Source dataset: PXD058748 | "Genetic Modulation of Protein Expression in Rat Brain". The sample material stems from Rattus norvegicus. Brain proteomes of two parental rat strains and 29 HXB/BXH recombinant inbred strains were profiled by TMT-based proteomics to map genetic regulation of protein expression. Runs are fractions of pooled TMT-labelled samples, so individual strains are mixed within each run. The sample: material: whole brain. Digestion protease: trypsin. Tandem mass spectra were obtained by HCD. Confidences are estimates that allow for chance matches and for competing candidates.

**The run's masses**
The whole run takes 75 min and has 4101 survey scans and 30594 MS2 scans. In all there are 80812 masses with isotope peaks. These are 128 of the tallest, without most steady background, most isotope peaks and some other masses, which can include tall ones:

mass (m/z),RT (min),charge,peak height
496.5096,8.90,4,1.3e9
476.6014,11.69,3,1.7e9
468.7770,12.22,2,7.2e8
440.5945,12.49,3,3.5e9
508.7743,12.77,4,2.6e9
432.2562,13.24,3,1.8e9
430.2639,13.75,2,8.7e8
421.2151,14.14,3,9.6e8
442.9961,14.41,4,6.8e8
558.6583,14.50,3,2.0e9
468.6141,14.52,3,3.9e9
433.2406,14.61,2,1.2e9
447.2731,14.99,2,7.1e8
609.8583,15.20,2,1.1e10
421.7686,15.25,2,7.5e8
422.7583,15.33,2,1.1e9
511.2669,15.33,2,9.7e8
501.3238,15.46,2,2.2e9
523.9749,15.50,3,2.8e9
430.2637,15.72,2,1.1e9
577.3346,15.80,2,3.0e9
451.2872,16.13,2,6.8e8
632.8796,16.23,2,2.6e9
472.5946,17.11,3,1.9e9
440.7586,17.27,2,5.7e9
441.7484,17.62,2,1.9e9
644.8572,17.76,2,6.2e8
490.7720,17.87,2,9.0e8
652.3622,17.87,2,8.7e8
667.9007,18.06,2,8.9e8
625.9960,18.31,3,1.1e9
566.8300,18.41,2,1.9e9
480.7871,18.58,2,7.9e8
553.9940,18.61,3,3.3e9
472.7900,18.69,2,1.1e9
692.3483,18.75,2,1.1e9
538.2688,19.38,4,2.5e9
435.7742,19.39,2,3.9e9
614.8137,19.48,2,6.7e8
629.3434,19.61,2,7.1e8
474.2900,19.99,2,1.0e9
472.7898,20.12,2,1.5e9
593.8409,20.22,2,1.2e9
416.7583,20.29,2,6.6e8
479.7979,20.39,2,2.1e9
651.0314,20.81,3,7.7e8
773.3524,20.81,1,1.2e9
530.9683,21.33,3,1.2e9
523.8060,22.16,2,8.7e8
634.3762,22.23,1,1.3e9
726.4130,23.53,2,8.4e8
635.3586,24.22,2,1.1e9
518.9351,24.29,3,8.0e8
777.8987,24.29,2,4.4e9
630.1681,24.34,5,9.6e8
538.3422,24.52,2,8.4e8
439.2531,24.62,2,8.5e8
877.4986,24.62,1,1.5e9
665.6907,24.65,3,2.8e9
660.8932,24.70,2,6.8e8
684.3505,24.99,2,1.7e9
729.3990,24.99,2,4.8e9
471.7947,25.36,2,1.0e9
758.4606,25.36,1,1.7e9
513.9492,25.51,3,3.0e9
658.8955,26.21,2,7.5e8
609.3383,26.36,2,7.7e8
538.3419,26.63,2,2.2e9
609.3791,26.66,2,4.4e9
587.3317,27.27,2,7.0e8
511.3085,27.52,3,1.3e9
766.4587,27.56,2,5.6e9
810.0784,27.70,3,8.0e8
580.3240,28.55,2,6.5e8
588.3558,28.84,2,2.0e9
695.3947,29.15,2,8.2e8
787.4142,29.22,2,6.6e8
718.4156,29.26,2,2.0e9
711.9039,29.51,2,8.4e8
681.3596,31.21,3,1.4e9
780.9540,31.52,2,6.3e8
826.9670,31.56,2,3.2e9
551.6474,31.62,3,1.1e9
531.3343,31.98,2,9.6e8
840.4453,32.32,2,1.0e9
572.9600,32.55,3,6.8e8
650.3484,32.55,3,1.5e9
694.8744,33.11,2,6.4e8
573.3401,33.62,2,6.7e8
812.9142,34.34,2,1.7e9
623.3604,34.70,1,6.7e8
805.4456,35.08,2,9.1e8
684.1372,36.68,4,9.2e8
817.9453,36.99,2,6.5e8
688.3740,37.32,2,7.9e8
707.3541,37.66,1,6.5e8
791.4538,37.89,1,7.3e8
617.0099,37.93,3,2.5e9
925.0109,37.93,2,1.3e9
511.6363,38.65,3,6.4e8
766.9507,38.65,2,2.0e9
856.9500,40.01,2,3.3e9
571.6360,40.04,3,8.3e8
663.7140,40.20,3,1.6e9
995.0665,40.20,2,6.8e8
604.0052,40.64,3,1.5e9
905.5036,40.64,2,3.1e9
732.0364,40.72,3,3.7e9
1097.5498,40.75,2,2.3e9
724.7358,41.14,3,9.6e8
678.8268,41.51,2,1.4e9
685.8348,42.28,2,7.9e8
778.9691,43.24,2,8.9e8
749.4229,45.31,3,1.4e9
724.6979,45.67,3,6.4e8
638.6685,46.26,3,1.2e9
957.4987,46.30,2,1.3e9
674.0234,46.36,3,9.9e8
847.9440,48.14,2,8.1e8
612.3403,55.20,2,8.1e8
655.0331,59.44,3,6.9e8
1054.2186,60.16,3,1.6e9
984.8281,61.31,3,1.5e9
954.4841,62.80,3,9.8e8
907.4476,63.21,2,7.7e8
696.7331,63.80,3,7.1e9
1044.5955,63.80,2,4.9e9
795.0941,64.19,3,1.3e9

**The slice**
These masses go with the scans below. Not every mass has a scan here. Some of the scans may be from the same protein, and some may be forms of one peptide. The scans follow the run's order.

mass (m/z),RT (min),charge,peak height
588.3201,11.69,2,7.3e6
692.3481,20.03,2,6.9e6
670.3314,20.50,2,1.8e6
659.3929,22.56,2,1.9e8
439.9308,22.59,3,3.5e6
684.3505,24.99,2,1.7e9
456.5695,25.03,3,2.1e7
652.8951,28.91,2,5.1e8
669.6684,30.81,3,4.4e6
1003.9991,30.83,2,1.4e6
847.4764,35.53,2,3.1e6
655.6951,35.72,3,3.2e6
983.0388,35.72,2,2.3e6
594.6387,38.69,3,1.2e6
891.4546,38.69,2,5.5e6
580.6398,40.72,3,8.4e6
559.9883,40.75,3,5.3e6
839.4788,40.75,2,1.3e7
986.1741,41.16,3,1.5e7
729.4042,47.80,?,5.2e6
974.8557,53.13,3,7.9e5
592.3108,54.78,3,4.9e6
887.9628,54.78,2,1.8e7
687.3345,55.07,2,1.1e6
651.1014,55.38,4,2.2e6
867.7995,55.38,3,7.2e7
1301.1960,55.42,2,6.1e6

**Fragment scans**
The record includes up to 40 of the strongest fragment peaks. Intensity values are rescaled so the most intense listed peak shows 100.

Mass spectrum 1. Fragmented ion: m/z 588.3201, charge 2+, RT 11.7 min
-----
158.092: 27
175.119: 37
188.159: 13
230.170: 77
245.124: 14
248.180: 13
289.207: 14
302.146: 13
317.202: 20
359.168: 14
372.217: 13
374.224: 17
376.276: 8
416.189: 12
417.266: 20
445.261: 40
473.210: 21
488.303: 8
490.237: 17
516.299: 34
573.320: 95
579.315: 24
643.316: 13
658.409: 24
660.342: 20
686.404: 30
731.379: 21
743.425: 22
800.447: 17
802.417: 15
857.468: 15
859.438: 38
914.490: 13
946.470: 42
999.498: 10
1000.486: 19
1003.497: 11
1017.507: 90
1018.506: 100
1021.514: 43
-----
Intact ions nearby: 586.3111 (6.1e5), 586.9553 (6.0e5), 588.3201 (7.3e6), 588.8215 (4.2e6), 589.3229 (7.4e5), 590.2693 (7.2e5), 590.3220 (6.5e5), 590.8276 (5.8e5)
Identified fragments: y1-NH3 at 158.092, y1 at 175.119, tag ion at 230.170, y2-NH3 at 245.124, a1 at 289.207, y3-NH3 at 302.146, b1 at 317.202, y4-NH3 at 359.168, b2 at 374.224, y5-NH3 at 416.189, a3 at 417.266, b3 at 445.261, y6-NH3 at 473.210, a4 at 488.303, y6 at 490.237, b4 at 516.299, b5 at 573.320, parent-H2O 2+ at 579.315, y8-NH3 at 643.316, a6 at 658.409, y8 at 660.342, b6 at 686.404, y9 at 731.379, b7 at 743.425, b8 at 800.447, y10 at 802.417, b9 at 857.468, y11 at 859.438, b10 at 914.490
Interpretation: [TMT6plex]-SGAAGLGGGGSR
Probability correct: 99%
From: Oxysterol-binding protein (Osbpl10, F1LWM8)

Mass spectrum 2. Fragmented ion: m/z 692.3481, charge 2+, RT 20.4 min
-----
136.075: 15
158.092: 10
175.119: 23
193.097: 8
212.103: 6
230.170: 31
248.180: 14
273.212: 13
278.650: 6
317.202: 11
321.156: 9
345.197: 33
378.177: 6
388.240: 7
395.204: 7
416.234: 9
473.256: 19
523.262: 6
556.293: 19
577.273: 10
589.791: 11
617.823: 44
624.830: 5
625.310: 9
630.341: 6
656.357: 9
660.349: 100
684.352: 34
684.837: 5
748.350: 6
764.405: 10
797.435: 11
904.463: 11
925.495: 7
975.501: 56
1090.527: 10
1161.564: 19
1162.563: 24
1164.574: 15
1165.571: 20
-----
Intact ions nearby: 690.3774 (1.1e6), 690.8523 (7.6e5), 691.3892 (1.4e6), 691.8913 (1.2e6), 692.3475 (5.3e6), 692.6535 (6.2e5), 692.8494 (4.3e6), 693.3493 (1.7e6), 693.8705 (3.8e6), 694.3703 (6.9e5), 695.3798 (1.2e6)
Identified fragments: imm(Y) at 136.075, y1-NH3 at 158.092, y1 at 175.119, tag ion at 230.170, a1 at 317.202, y2-NH3 at 321.156, b1 at 345.197, y3-NH3 at 378.177, a2 at 388.240, y3 at 395.204, b2 at 416.234, b3 at 473.256, y4 at 523.262, b4-CH4SO at 556.293, parent-CH4SO 2+ at 660.349, b5-CH4SO at 684.352, b5 at 748.350, y6 at 764.405, b6-CH4SO at 797.435, y8-CH4SO at 904.463, b7-CH4SO at 925.495, y9-CH4SO at 975.501
Interpretation: [TMT6plex]-DAGM[Oxidation]QLQGYR
Probability correct: 99%
From: Aspartate aminotransferase, mitochondrial (Got2, P00507)

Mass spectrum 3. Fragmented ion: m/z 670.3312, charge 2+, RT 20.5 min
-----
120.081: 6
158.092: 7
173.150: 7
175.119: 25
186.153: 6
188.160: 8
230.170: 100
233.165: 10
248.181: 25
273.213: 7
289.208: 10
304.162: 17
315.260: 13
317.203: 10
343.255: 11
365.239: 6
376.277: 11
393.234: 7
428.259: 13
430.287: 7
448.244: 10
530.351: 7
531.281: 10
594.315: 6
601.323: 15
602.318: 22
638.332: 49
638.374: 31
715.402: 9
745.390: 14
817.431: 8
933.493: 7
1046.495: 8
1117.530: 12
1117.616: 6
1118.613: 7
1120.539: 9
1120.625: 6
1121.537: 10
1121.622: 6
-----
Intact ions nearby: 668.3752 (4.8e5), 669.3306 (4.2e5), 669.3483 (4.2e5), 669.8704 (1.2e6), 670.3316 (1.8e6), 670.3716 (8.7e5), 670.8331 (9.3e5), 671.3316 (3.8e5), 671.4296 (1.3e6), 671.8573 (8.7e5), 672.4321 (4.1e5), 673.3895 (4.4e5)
Identified fragments: y1-NH3 at 158.092, y1 at 175.119, tag ion at 230.170, a1 at 289.208, y2 at 304.162, b1 at 317.203, b2 at 448.244, b3-CH4SO at 531.281, b4-CH4SO at 602.318, parent-CH4SO 2+ at 638.332, b5-CH4SO at 715.402, y6 at 745.390
Interpretation: [TMT6plex]-SMM[Oxidation]ALQEER
Probability correct: 95%
From: Jouberin (Ahi1, Q6DTM3)

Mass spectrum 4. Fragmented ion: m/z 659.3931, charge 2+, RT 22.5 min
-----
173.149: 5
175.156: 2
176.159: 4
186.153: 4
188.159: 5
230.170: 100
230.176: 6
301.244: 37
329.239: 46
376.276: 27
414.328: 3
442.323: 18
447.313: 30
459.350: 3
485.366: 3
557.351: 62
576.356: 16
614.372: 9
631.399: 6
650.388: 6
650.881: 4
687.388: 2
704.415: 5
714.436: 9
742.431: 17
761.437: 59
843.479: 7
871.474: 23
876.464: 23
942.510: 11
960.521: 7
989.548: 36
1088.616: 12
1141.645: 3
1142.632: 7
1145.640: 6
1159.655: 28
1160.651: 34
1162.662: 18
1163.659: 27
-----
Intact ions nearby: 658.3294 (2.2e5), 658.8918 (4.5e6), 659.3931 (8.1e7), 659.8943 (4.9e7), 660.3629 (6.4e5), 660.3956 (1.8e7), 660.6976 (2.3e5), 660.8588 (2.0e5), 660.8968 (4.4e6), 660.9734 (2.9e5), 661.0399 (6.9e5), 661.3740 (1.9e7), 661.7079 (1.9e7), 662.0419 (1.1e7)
Identified fragments: tag ion at 230.170, a1 at 301.244, b1 at 329.239, y1 at 376.276, a2 at 414.328, b2 at 442.323, y2 at 447.313, b3 at 557.351, y3 at 576.356, b4 at 614.372, parent-H2O 2+ at 650.388, parent-NH3 2+ at 650.881, y4-NH3 at 687.388, y4 at 704.415, a5 at 714.436, b5 at 742.431, y5 at 761.437, a6 at 843.479, b6 at 871.474, y6 at 876.464, b7 at 942.510, y7 at 989.548
Interpretation: [TMT6plex]-VLDGQEAK[TMT6plex]
Probability correct: 99%
From: Methylglutaconyl-CoA hydratase, mitochondrial (Auh, F1LU71)

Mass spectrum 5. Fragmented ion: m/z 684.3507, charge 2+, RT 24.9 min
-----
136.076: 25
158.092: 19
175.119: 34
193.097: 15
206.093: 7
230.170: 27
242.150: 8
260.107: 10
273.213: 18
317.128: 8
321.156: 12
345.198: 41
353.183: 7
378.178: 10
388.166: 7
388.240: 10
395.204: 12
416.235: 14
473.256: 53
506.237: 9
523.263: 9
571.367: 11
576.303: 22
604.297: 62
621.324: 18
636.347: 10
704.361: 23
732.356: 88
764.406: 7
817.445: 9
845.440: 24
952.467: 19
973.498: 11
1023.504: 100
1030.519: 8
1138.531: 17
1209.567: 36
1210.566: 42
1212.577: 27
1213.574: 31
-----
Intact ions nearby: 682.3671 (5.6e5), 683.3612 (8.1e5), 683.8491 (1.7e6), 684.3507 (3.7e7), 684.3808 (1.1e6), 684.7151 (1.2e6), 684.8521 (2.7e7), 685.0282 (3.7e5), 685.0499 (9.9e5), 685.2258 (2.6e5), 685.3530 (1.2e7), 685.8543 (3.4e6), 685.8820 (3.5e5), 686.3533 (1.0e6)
Against scan 2, this peptide measures about 15.99 Da lighter. Shared peaks include that scan's b1, b2, b3, y1, y3, y4 and y6. Moved by the same mass: scan 2's b5 to 732.356.
Identified fragments: imm(Y) at 136.076, y1-NH3 at 158.092, y1 at 175.119, tag ion at 230.170, int QL at 242.150, int MQ at 260.107, int GMQ at 317.128, y2-NH3 at 321.156, b1 at 345.198, y3-NH3 at 378.178, int AGMQ at 388.166, a2 at 388.240, y3 at 395.204, b2 at 416.235, b3 at 473.256, y4-NH3 at 506.237, y4 at 523.263, a4 at 576.303, b4 at 604.297, y5 at 636.347, a5 at 704.361, b5 at 732.356, y6 at 764.406, a6 at 817.445, b6 at 845.440, y8 at 952.467, b7 at 973.498, y9 at 1023.504, b8 at 1030.519
Interpretation: [TMT6plex]-DAGMQLQGYR
Probability correct: 99%
From: Aspartate aminotransferase, mitochondrial (Got2, P00507)

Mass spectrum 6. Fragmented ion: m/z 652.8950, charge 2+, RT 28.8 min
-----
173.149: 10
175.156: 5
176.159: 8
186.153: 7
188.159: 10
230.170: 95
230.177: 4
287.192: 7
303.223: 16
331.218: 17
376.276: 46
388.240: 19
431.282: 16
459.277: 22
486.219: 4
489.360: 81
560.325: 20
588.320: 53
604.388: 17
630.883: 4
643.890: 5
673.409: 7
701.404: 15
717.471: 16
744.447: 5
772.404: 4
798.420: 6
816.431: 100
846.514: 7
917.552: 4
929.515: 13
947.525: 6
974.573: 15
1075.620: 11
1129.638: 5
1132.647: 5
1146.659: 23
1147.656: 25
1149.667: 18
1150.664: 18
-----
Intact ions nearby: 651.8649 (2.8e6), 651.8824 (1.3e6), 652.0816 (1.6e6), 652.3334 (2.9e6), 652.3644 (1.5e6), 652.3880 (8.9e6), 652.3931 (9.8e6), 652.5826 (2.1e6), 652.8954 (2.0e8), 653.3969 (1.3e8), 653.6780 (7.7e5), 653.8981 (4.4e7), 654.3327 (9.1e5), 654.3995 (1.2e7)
Identified fragments: tag ion at 230.170, a1 at 303.223, b1 at 331.218, y1 at 376.276, b2 at 388.240, a3 at 431.282, b3 at 459.277, y2 at 489.360, a4 at 560.325, b4 at 588.320, y3 at 604.388, parent-H2O 2+ at 643.890, a5 at 673.409, b5 at 701.404, y4 at 717.471, b6-H2O at 798.420, b6 at 816.431, y5 at 846.514, y6 at 917.552, b7 at 929.515, y7 at 974.573
Interpretation: [TMT6plex]-TGAELDIK[TMT6plex]
Probability correct: 99%
From: Microtubule-associated protein 1B (Map1b, P15205)

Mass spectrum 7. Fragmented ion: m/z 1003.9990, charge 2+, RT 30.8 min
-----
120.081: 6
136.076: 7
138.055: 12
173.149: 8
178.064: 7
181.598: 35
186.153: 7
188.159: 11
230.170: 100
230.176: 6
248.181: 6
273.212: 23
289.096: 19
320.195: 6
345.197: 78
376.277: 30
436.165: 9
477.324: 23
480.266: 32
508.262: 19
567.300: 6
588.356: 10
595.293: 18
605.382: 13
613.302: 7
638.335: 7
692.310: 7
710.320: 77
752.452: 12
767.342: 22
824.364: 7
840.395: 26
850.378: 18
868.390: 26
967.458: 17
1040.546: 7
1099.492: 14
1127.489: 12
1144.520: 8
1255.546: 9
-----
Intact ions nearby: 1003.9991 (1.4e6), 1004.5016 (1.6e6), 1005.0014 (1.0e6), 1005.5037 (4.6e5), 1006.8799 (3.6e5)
Identified fragments: imm(F) at 120.081, imm(Y) at 136.076, tag ion at 230.170, int C[Carbamidomethyl]Q at 289.096, b1 at 345.197, y1 at 376.277, int C[Carbamidomethyl]QF at 436.165, y2 at 477.324, a2 at 480.266, b2 at 508.262, a3 at 567.300, y3-NH3 at 588.356, b3 at 595.293, y3 at 605.382, b4-H2O at 692.310, b4 at 710.320, y4 at 752.452, b5 at 767.342, a6 at 840.395, b6-H2O at 850.378, b6 at 868.390, b7 at 967.458, y6 at 1040.546, a8 at 1099.492, b8 at 1127.489, b9 at 1255.546
Interpretation: [TMT6plex]-DYSDGTVC[Carbamidomethyl]QFQTK[TMT6plex]
Probability correct: 99%
From: Golgin A7 family, member B (Golga7b, A0ABK0LAJ0)

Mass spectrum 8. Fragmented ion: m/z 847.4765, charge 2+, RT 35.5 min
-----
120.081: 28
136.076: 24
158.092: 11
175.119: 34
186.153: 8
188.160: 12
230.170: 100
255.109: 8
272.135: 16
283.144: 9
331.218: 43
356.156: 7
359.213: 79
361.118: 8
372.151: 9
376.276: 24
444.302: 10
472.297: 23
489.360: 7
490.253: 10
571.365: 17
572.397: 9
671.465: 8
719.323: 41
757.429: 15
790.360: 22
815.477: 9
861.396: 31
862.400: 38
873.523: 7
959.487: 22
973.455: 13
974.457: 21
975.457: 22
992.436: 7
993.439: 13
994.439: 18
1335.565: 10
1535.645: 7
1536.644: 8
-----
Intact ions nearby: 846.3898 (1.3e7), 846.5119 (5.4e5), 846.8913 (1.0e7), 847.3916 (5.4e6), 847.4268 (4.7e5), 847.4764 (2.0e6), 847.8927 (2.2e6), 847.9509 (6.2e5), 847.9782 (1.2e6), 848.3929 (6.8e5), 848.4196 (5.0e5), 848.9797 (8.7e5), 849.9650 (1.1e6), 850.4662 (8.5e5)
Identified fragments: tag ion at 230.170, a1 at 331.218, b1 at 359.213, y1 at 376.276, a2 at 444.302, b2 at 472.297, y2 at 489.360, b3 at 571.365, y3-CH4SO at 572.397, y4-CH4SO at 671.465, b5 at 757.429, parent-CH4SO 2+ at 815.477, y6-CH4SO at 873.523, b7 at 959.487
Interpretation: [TMT6plex]-EIVADSDVM[Oxidation]LK[TMT6plex]
Probability correct: 99%
From: 5'-nucleotidase (Nt5c3a, A6K120)
Looks chimeric with: [TMT6plex]-EMNDAAMFYTNR [z=2] - y1 at 175.119, b2 at 490.253, b4 at 719.323, b5 at 790.360, b6 at 861.396, y8 at 973.455, b7 at 992.436

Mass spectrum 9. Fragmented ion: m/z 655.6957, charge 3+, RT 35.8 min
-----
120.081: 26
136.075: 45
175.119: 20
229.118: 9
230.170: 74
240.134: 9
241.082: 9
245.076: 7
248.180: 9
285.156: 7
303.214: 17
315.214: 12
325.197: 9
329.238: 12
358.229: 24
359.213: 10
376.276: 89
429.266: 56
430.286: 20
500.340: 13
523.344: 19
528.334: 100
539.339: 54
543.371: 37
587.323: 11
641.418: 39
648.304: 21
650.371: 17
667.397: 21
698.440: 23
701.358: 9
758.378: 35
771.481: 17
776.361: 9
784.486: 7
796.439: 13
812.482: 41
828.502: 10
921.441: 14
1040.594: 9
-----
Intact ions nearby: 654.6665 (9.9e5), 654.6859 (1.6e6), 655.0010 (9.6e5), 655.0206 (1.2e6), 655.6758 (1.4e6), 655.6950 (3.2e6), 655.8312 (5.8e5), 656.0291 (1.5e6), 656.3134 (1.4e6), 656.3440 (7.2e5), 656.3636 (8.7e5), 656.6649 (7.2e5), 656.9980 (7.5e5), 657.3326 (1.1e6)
Identified fragments: imm(Y) at 136.075, int LD at 229.118, tag ion at 230.170, int DE at 245.076, int IGN at 285.156, b1 at 358.229, y1 at 376.276, b2 at 429.266, a3 at 500.340, b3 at 528.334, y2 at 539.339, b4 at 641.418, y3-NH3 at 650.371, y3 at 667.397, b5 at 698.440, a6 at 784.486, y4 at 796.439, b6 at 812.482, b8 at 1040.594
Interpretation: [TMT6plex]-QAVIGNLDEEQYK[TMT6plex]
Probability correct: 99%
From: SBF1/SBF2 domain-containing protein (6430548M08Rikl, A6IZL7)

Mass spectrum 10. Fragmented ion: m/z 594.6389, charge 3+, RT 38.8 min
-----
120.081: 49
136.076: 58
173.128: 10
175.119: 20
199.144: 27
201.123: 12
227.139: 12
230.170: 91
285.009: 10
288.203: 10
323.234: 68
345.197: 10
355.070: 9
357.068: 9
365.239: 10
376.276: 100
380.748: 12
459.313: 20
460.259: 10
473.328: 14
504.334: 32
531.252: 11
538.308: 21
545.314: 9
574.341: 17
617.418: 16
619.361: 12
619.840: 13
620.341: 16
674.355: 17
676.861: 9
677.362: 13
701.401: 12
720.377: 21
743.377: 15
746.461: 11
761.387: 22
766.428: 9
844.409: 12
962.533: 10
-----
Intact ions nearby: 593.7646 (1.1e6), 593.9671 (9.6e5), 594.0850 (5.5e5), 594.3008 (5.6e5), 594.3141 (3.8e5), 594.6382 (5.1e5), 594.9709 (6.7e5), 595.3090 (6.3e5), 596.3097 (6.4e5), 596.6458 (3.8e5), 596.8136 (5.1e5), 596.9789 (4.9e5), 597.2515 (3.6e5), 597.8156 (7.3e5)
Identified fragments: imm(Y) at 136.076, tag ion at 230.170, y3 2+ at 323.234, y1 at 376.276, y4 2+ at 380.748, y6 2+ at 538.308, y7 2+ at 619.840, y7 2+ isotope at 620.341, y8 2+ at 676.861, y8 2+ isotope at 677.362, y9 2+ at 720.377
Interpretation: [Acetyl]-AAGTSNYWEDLRK[TMT6plex]
Probability correct: 99%
From: Golgi SNAP receptor complex member 1 (Gosr1, Q62931)

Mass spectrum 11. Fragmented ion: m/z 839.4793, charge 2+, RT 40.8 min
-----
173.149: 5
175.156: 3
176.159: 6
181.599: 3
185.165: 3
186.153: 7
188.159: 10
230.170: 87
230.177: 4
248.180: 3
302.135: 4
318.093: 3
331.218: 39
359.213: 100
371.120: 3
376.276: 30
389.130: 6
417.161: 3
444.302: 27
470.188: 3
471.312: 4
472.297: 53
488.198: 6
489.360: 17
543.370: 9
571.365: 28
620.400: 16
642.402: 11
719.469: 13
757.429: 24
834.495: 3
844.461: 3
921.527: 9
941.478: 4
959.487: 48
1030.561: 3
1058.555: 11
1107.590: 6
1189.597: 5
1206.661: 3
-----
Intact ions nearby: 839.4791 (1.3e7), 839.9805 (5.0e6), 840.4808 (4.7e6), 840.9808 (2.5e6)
Relative to scan 8, this peptide measures about 15.99 Da lighter. Recurring here: that scan's b1, b2, b3, b5, b7, y1 and y2.
Identified fragments: tag ion at 230.170, int SDV at 302.135, int DSD at 318.093, a1 at 331.218, b1 at 359.213, y1 at 376.276, int ADSD at 389.130, int DSDV at 417.161, a2 at 444.302, b2 at 472.297, y2 at 489.360, a3 at 543.370, b3 at 571.365, y3 at 620.400, b4 at 642.402, y4 at 719.469, b5 at 757.429, y5 at 834.495, b6 at 844.461, y6 at 921.527, b7-H2O at 941.478, b7 at 959.487, a8 at 1030.561, b8 at 1058.555, y8 at 1107.590, b9 at 1189.597, y9 at 1206.661
Interpretation: [TMT6plex]-EIVADSDVMLK[TMT6plex]
Probability correct: 99%
From: 5'-nucleotidase (Nt5c3a, A6K120)

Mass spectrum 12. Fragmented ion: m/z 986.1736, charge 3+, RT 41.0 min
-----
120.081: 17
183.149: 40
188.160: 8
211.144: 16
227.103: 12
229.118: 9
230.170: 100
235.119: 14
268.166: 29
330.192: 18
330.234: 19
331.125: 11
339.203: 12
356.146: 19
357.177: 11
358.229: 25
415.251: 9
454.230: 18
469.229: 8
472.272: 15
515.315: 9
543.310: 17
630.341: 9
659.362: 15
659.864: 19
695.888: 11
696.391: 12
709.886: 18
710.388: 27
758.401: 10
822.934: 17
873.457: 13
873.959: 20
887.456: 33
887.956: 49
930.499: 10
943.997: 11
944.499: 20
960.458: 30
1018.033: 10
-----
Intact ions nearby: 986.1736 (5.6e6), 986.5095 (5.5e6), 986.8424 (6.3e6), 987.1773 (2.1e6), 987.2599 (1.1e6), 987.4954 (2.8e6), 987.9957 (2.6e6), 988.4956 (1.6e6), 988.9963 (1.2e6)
Identified fragments: imm(F) at 120.081, y2-NH3 at 229.118, tag ion at 230.170, int PLG at 268.166, a1 at 330.234, int QSD at 331.125, int PLGA at 339.203, int PEE at 356.146, int LGAD at 357.177, b1 at 358.229, b2 at 415.251, int PLGAD at 454.230, int PEEL at 469.229, b3 at 472.272, a4 at 515.315, b4 at 543.310, b5 at 630.341, b9 2+ at 659.362, b9 2+ isotope at 659.864, b10 2+ at 709.886, b10 2+ isotope at 710.388, b6 at 758.401, b12 2+ at 822.934, b13 2+ at 887.456, b13 2+ isotope at 887.956, b14 2+ at 943.997, b14 2+ isotope at 944.499, b8 at 960.458
Interpretation: [TMT6plex]-QGGASQSDK[TMT6plex]TPEELFHPLGADSQV
Probability correct: 99%
From: Solute carrier family 2, facilitated glucose transporter member 1 (Slc2a1, P11167)

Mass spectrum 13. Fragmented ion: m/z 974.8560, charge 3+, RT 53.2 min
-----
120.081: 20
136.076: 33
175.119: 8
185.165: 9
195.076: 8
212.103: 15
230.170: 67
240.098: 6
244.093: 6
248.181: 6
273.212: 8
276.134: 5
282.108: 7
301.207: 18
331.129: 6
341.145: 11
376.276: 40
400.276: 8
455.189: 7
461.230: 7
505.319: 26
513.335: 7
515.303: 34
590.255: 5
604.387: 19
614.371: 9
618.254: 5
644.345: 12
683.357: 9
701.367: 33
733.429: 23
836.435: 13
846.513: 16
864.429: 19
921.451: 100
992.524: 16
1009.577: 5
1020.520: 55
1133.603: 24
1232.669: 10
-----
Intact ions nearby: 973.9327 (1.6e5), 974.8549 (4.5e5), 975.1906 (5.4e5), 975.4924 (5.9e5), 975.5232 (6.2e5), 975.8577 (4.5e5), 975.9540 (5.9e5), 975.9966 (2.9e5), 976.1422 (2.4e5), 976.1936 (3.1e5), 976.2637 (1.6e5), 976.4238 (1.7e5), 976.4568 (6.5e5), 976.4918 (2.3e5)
Identified fragments: imm(Y) at 136.076, int NP at 212.103, tag ion at 230.170, int NE at 244.093, a1 at 273.212, b1 at 301.207, int PNE at 341.145, y1 at 376.276, b2 at 400.276, int NPNE at 455.189, y2 at 505.319, b3 at 515.303, y3 at 604.387, int PNENY at 618.254, b4 at 644.345, b5-H2O at 683.357, b5 at 701.367, y4 at 733.429, a6 at 836.435, y5 at 846.513, b6 at 864.429, b7 at 921.451, a8 at 992.524, y6 at 1009.577, b8 at 1020.520, b9 at 1133.603, b10 at 1232.669
Interpretation: [TMT6plex]-AVDEGYGVIVLNPNENYIEVEK[TMT6plex]
Probability correct: 99%
From: ARB2 cotranscriptional regulator A (Arb2a, A0A1W2Q630)

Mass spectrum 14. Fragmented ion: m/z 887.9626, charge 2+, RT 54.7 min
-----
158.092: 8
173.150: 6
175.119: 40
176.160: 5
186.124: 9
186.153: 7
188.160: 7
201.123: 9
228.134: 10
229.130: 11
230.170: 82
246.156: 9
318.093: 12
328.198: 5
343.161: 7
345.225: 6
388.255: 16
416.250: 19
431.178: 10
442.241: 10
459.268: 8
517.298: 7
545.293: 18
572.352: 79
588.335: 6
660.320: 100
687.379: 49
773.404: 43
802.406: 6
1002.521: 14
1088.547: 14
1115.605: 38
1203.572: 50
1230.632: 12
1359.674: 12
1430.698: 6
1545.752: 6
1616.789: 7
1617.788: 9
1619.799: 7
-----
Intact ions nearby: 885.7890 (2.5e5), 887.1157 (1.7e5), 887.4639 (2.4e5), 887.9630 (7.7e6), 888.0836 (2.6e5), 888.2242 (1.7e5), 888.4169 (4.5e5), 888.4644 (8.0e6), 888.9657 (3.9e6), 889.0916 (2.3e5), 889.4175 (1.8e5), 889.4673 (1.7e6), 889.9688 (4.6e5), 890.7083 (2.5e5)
Identified fragments: y1-NH3 at 158.092, y1 at 175.119, int LS at 201.123, int IN at 228.134, y2-NH3 at 229.130, tag ion at 230.170, y2 at 246.156, int SDD at 318.093, y3-NH3 at 328.198, int DIN at 343.161, y3 at 345.225, a1 at 388.255, b1 at 416.250, int LSDD at 431.178, y4-NH3 at 442.241, y4 at 459.268, a2 at 517.298, b2 at 545.293, y5 at 572.352, b3 at 660.320, y6 at 687.379, b4 at 773.404, y7 at 802.406, y9 at 1002.521, b7 at 1088.547, y10 at 1115.605, b8 at 1203.572, y11 at 1230.632, y12 at 1359.674, b10 at 1430.698
Interpretation: [TMT6plex]-WEDILSDDINVAR
Probability correct: 99%
From: Cartilage acidic protein 1 (Crtac1, A0A096MJG4)

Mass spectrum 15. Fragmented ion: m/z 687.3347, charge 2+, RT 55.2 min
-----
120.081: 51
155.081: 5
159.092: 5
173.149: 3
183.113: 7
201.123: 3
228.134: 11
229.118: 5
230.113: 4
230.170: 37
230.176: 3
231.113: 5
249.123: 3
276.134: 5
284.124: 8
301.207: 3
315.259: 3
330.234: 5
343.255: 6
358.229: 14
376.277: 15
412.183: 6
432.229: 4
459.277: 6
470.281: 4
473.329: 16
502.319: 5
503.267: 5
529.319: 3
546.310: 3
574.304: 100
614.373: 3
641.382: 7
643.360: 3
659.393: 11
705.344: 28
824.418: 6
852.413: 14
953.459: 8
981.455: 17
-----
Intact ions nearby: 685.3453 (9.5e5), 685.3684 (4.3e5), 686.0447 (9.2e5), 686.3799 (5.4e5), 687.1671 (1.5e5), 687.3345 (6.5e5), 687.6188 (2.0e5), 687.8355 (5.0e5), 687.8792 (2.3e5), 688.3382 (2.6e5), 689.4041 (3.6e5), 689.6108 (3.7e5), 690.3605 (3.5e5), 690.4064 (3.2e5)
Identified fragments: imm(F) at 120.081, y2-H2O at 228.134, y2-NH3 at 229.118, tag ion at 230.170, int FQ at 276.134, a1 at 330.234, b1 at 358.229, b2 at 459.277, a3 at 546.310, b3 at 574.304, b4 at 705.344, a5 at 824.418, b5 at 852.413, a6 at 953.459, b6 at 981.455
Interpretation: [TMT6plex]-QTDMFEFQV
Probability correct: 75%
From: RIKEN cDNA D430041D05 gene like (G2, A0A8I6GJS5), if the peptide is right

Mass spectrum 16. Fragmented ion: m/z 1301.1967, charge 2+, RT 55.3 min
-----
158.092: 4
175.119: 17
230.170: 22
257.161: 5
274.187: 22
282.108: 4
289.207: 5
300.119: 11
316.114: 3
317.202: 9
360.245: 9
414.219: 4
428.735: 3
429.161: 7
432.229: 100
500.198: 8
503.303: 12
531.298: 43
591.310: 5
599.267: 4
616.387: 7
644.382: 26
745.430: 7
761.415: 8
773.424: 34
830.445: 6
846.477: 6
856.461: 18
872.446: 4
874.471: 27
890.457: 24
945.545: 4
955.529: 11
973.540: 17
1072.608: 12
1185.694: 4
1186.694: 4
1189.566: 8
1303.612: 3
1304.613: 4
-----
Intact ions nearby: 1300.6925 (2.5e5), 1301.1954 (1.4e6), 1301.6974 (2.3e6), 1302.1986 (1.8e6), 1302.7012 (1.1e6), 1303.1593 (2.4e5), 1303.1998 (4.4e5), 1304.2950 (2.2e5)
Identified fragments: y1-NH3 at 158.092, y1 at 175.119, tag ion at 230.170, y2-NH3 at 257.161, y2 at 274.187, int PSD-H2O at 282.108, a1 at 289.207, int PSD at 300.119, int DEA at 316.114, b1 at 317.202, b2-H2O at 414.219, int PSDE at 429.161, b2 at 432.229, int PSDEA at 500.198, a3 at 503.303, b3 at 531.298, y5 at 591.310, int PSDEAV at 599.267, a4 at 616.387, b4 at 644.382, a5 at 745.430, y7 at 761.415, b5 at 773.424, a6 at 846.477, b6-H2O at 856.461, y8-H2O at 872.446, b6 at 874.471, y8 at 890.457, a7 at 945.545, b7-H2O at 955.529, b7 at 973.540, b8 at 1072.608, b9 at 1185.694, b9 isotope at 1186.694, y11 at 1189.566, y12 at 1303.612, y12 isotope at 1304.613
Interpretation: [TMT6plex]-SDVLETVVLINPSDEAVSTEVR
Probability correct: 99%
From: Microtubule-associated protein 1B (Map1b, P15205)

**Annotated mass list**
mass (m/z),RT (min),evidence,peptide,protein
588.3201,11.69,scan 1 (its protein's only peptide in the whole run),[TMT6plex]-SGAAGLGGGGSR,Osbpl10 (rests on one peptide)
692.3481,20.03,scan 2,[TMT6plex]-DAGM[Oxidation]QLQGYR,Got2
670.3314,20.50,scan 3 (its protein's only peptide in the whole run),[TMT6plex]-SMM[Oxidation]ALQEER,Ahi1 (rests on one peptide)
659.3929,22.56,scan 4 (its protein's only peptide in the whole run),[TMT6plex]-VLDGQEAK[TMT6plex],Auh (rests on one peptide)
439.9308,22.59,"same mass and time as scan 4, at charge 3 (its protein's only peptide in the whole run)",[TMT6plex]-VLDGQEAK[TMT6plex],Auh (rests on one peptide)
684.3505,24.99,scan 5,[TMT6plex]-DAGMQLQGYR,Got2
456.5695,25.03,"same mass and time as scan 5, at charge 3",[TMT6plex]-DAGMQLQGYR,Got2
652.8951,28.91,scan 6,[TMT6plex]-TGAELDIK[TMT6plex],Map1b
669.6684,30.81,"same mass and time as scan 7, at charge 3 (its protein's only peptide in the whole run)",[TMT6plex]-DYSDGTVC[Carbamidomethyl]QFQTK[TMT6plex],Golga7b (rests on one peptide)
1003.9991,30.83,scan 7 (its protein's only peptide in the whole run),[TMT6plex]-DYSDGTVC[Carbamidomethyl]QFQTK[TMT6plex],Golga7b (rests on one peptide)
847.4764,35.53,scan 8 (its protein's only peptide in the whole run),[TMT6plex]-EIVADSDVM[Oxidation]LK[TMT6plex],Nt5c3a (rests on one peptide)
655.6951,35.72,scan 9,[TMT6plex]-QAVIGNLDEEQYK[TMT6plex],SBF1/SBF2 domain-containing protein (A6IZL7)
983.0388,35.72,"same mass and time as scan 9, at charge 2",[TMT6plex]-QAVIGNLDEEQYK[TMT6plex],SBF1/SBF2 domain-containing protein (A6IZL7)
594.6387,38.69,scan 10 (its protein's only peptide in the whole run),[Acetyl]-AAGTSNYWEDLRK[TMT6plex],Gosr1 (rests on one peptide)
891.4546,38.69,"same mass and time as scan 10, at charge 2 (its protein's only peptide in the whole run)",[Acetyl]-AAGTSNYWEDLRK[TMT6plex],Gosr1 (rests on one peptide)
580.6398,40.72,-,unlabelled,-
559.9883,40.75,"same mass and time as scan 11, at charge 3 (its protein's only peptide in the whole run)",[TMT6plex]-EIVADSDVMLK[TMT6plex],Nt5c3a (rests on one peptide)
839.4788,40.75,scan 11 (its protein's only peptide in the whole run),[TMT6plex]-EIVADSDVMLK[TMT6plex],Nt5c3a (rests on one peptide)
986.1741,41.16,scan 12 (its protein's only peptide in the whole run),[TMT6plex]-QGGASQSDK[TMT6plex]TPEELFHPLGADSQV,Slc2a1 (rests on one peptide)
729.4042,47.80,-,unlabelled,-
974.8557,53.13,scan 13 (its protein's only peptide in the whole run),[TMT6plex]-AVDEGYGVIVLNPNENYIEVEK[TMT6plex],Arb2a (rests on one peptide)
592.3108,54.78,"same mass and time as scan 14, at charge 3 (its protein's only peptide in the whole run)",[TMT6plex]-WEDILSDDINVAR,Crtac1 (rests on one peptide)
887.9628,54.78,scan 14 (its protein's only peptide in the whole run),[TMT6plex]-WEDILSDDINVAR,Crtac1 (rests on one peptide)
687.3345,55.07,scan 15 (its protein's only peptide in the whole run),[TMT6plex]-QTDMFEFQV (uncertain),"RIKEN cDNA D430041D05 gene like (A0A8I6GJS5), if the peptide is right (rests on one peptide)"
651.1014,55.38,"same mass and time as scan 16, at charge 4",[TMT6plex]-SDVLETVVLINPSDEAVSTEVR,Map1b
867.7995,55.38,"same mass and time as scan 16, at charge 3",[TMT6plex]-SDVLETVVLINPSDEAVSTEVR,Map1b
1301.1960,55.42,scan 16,[TMT6plex]-SDVLETVVLINPSDEAVSTEVR,Map1b

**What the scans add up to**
- Scans 6 and 16: 2 peptides of Microtubule-associated protein 1B (Map1b, P15205). These scans cover residues 104-125 and 1229-1236 of its 2461 residues.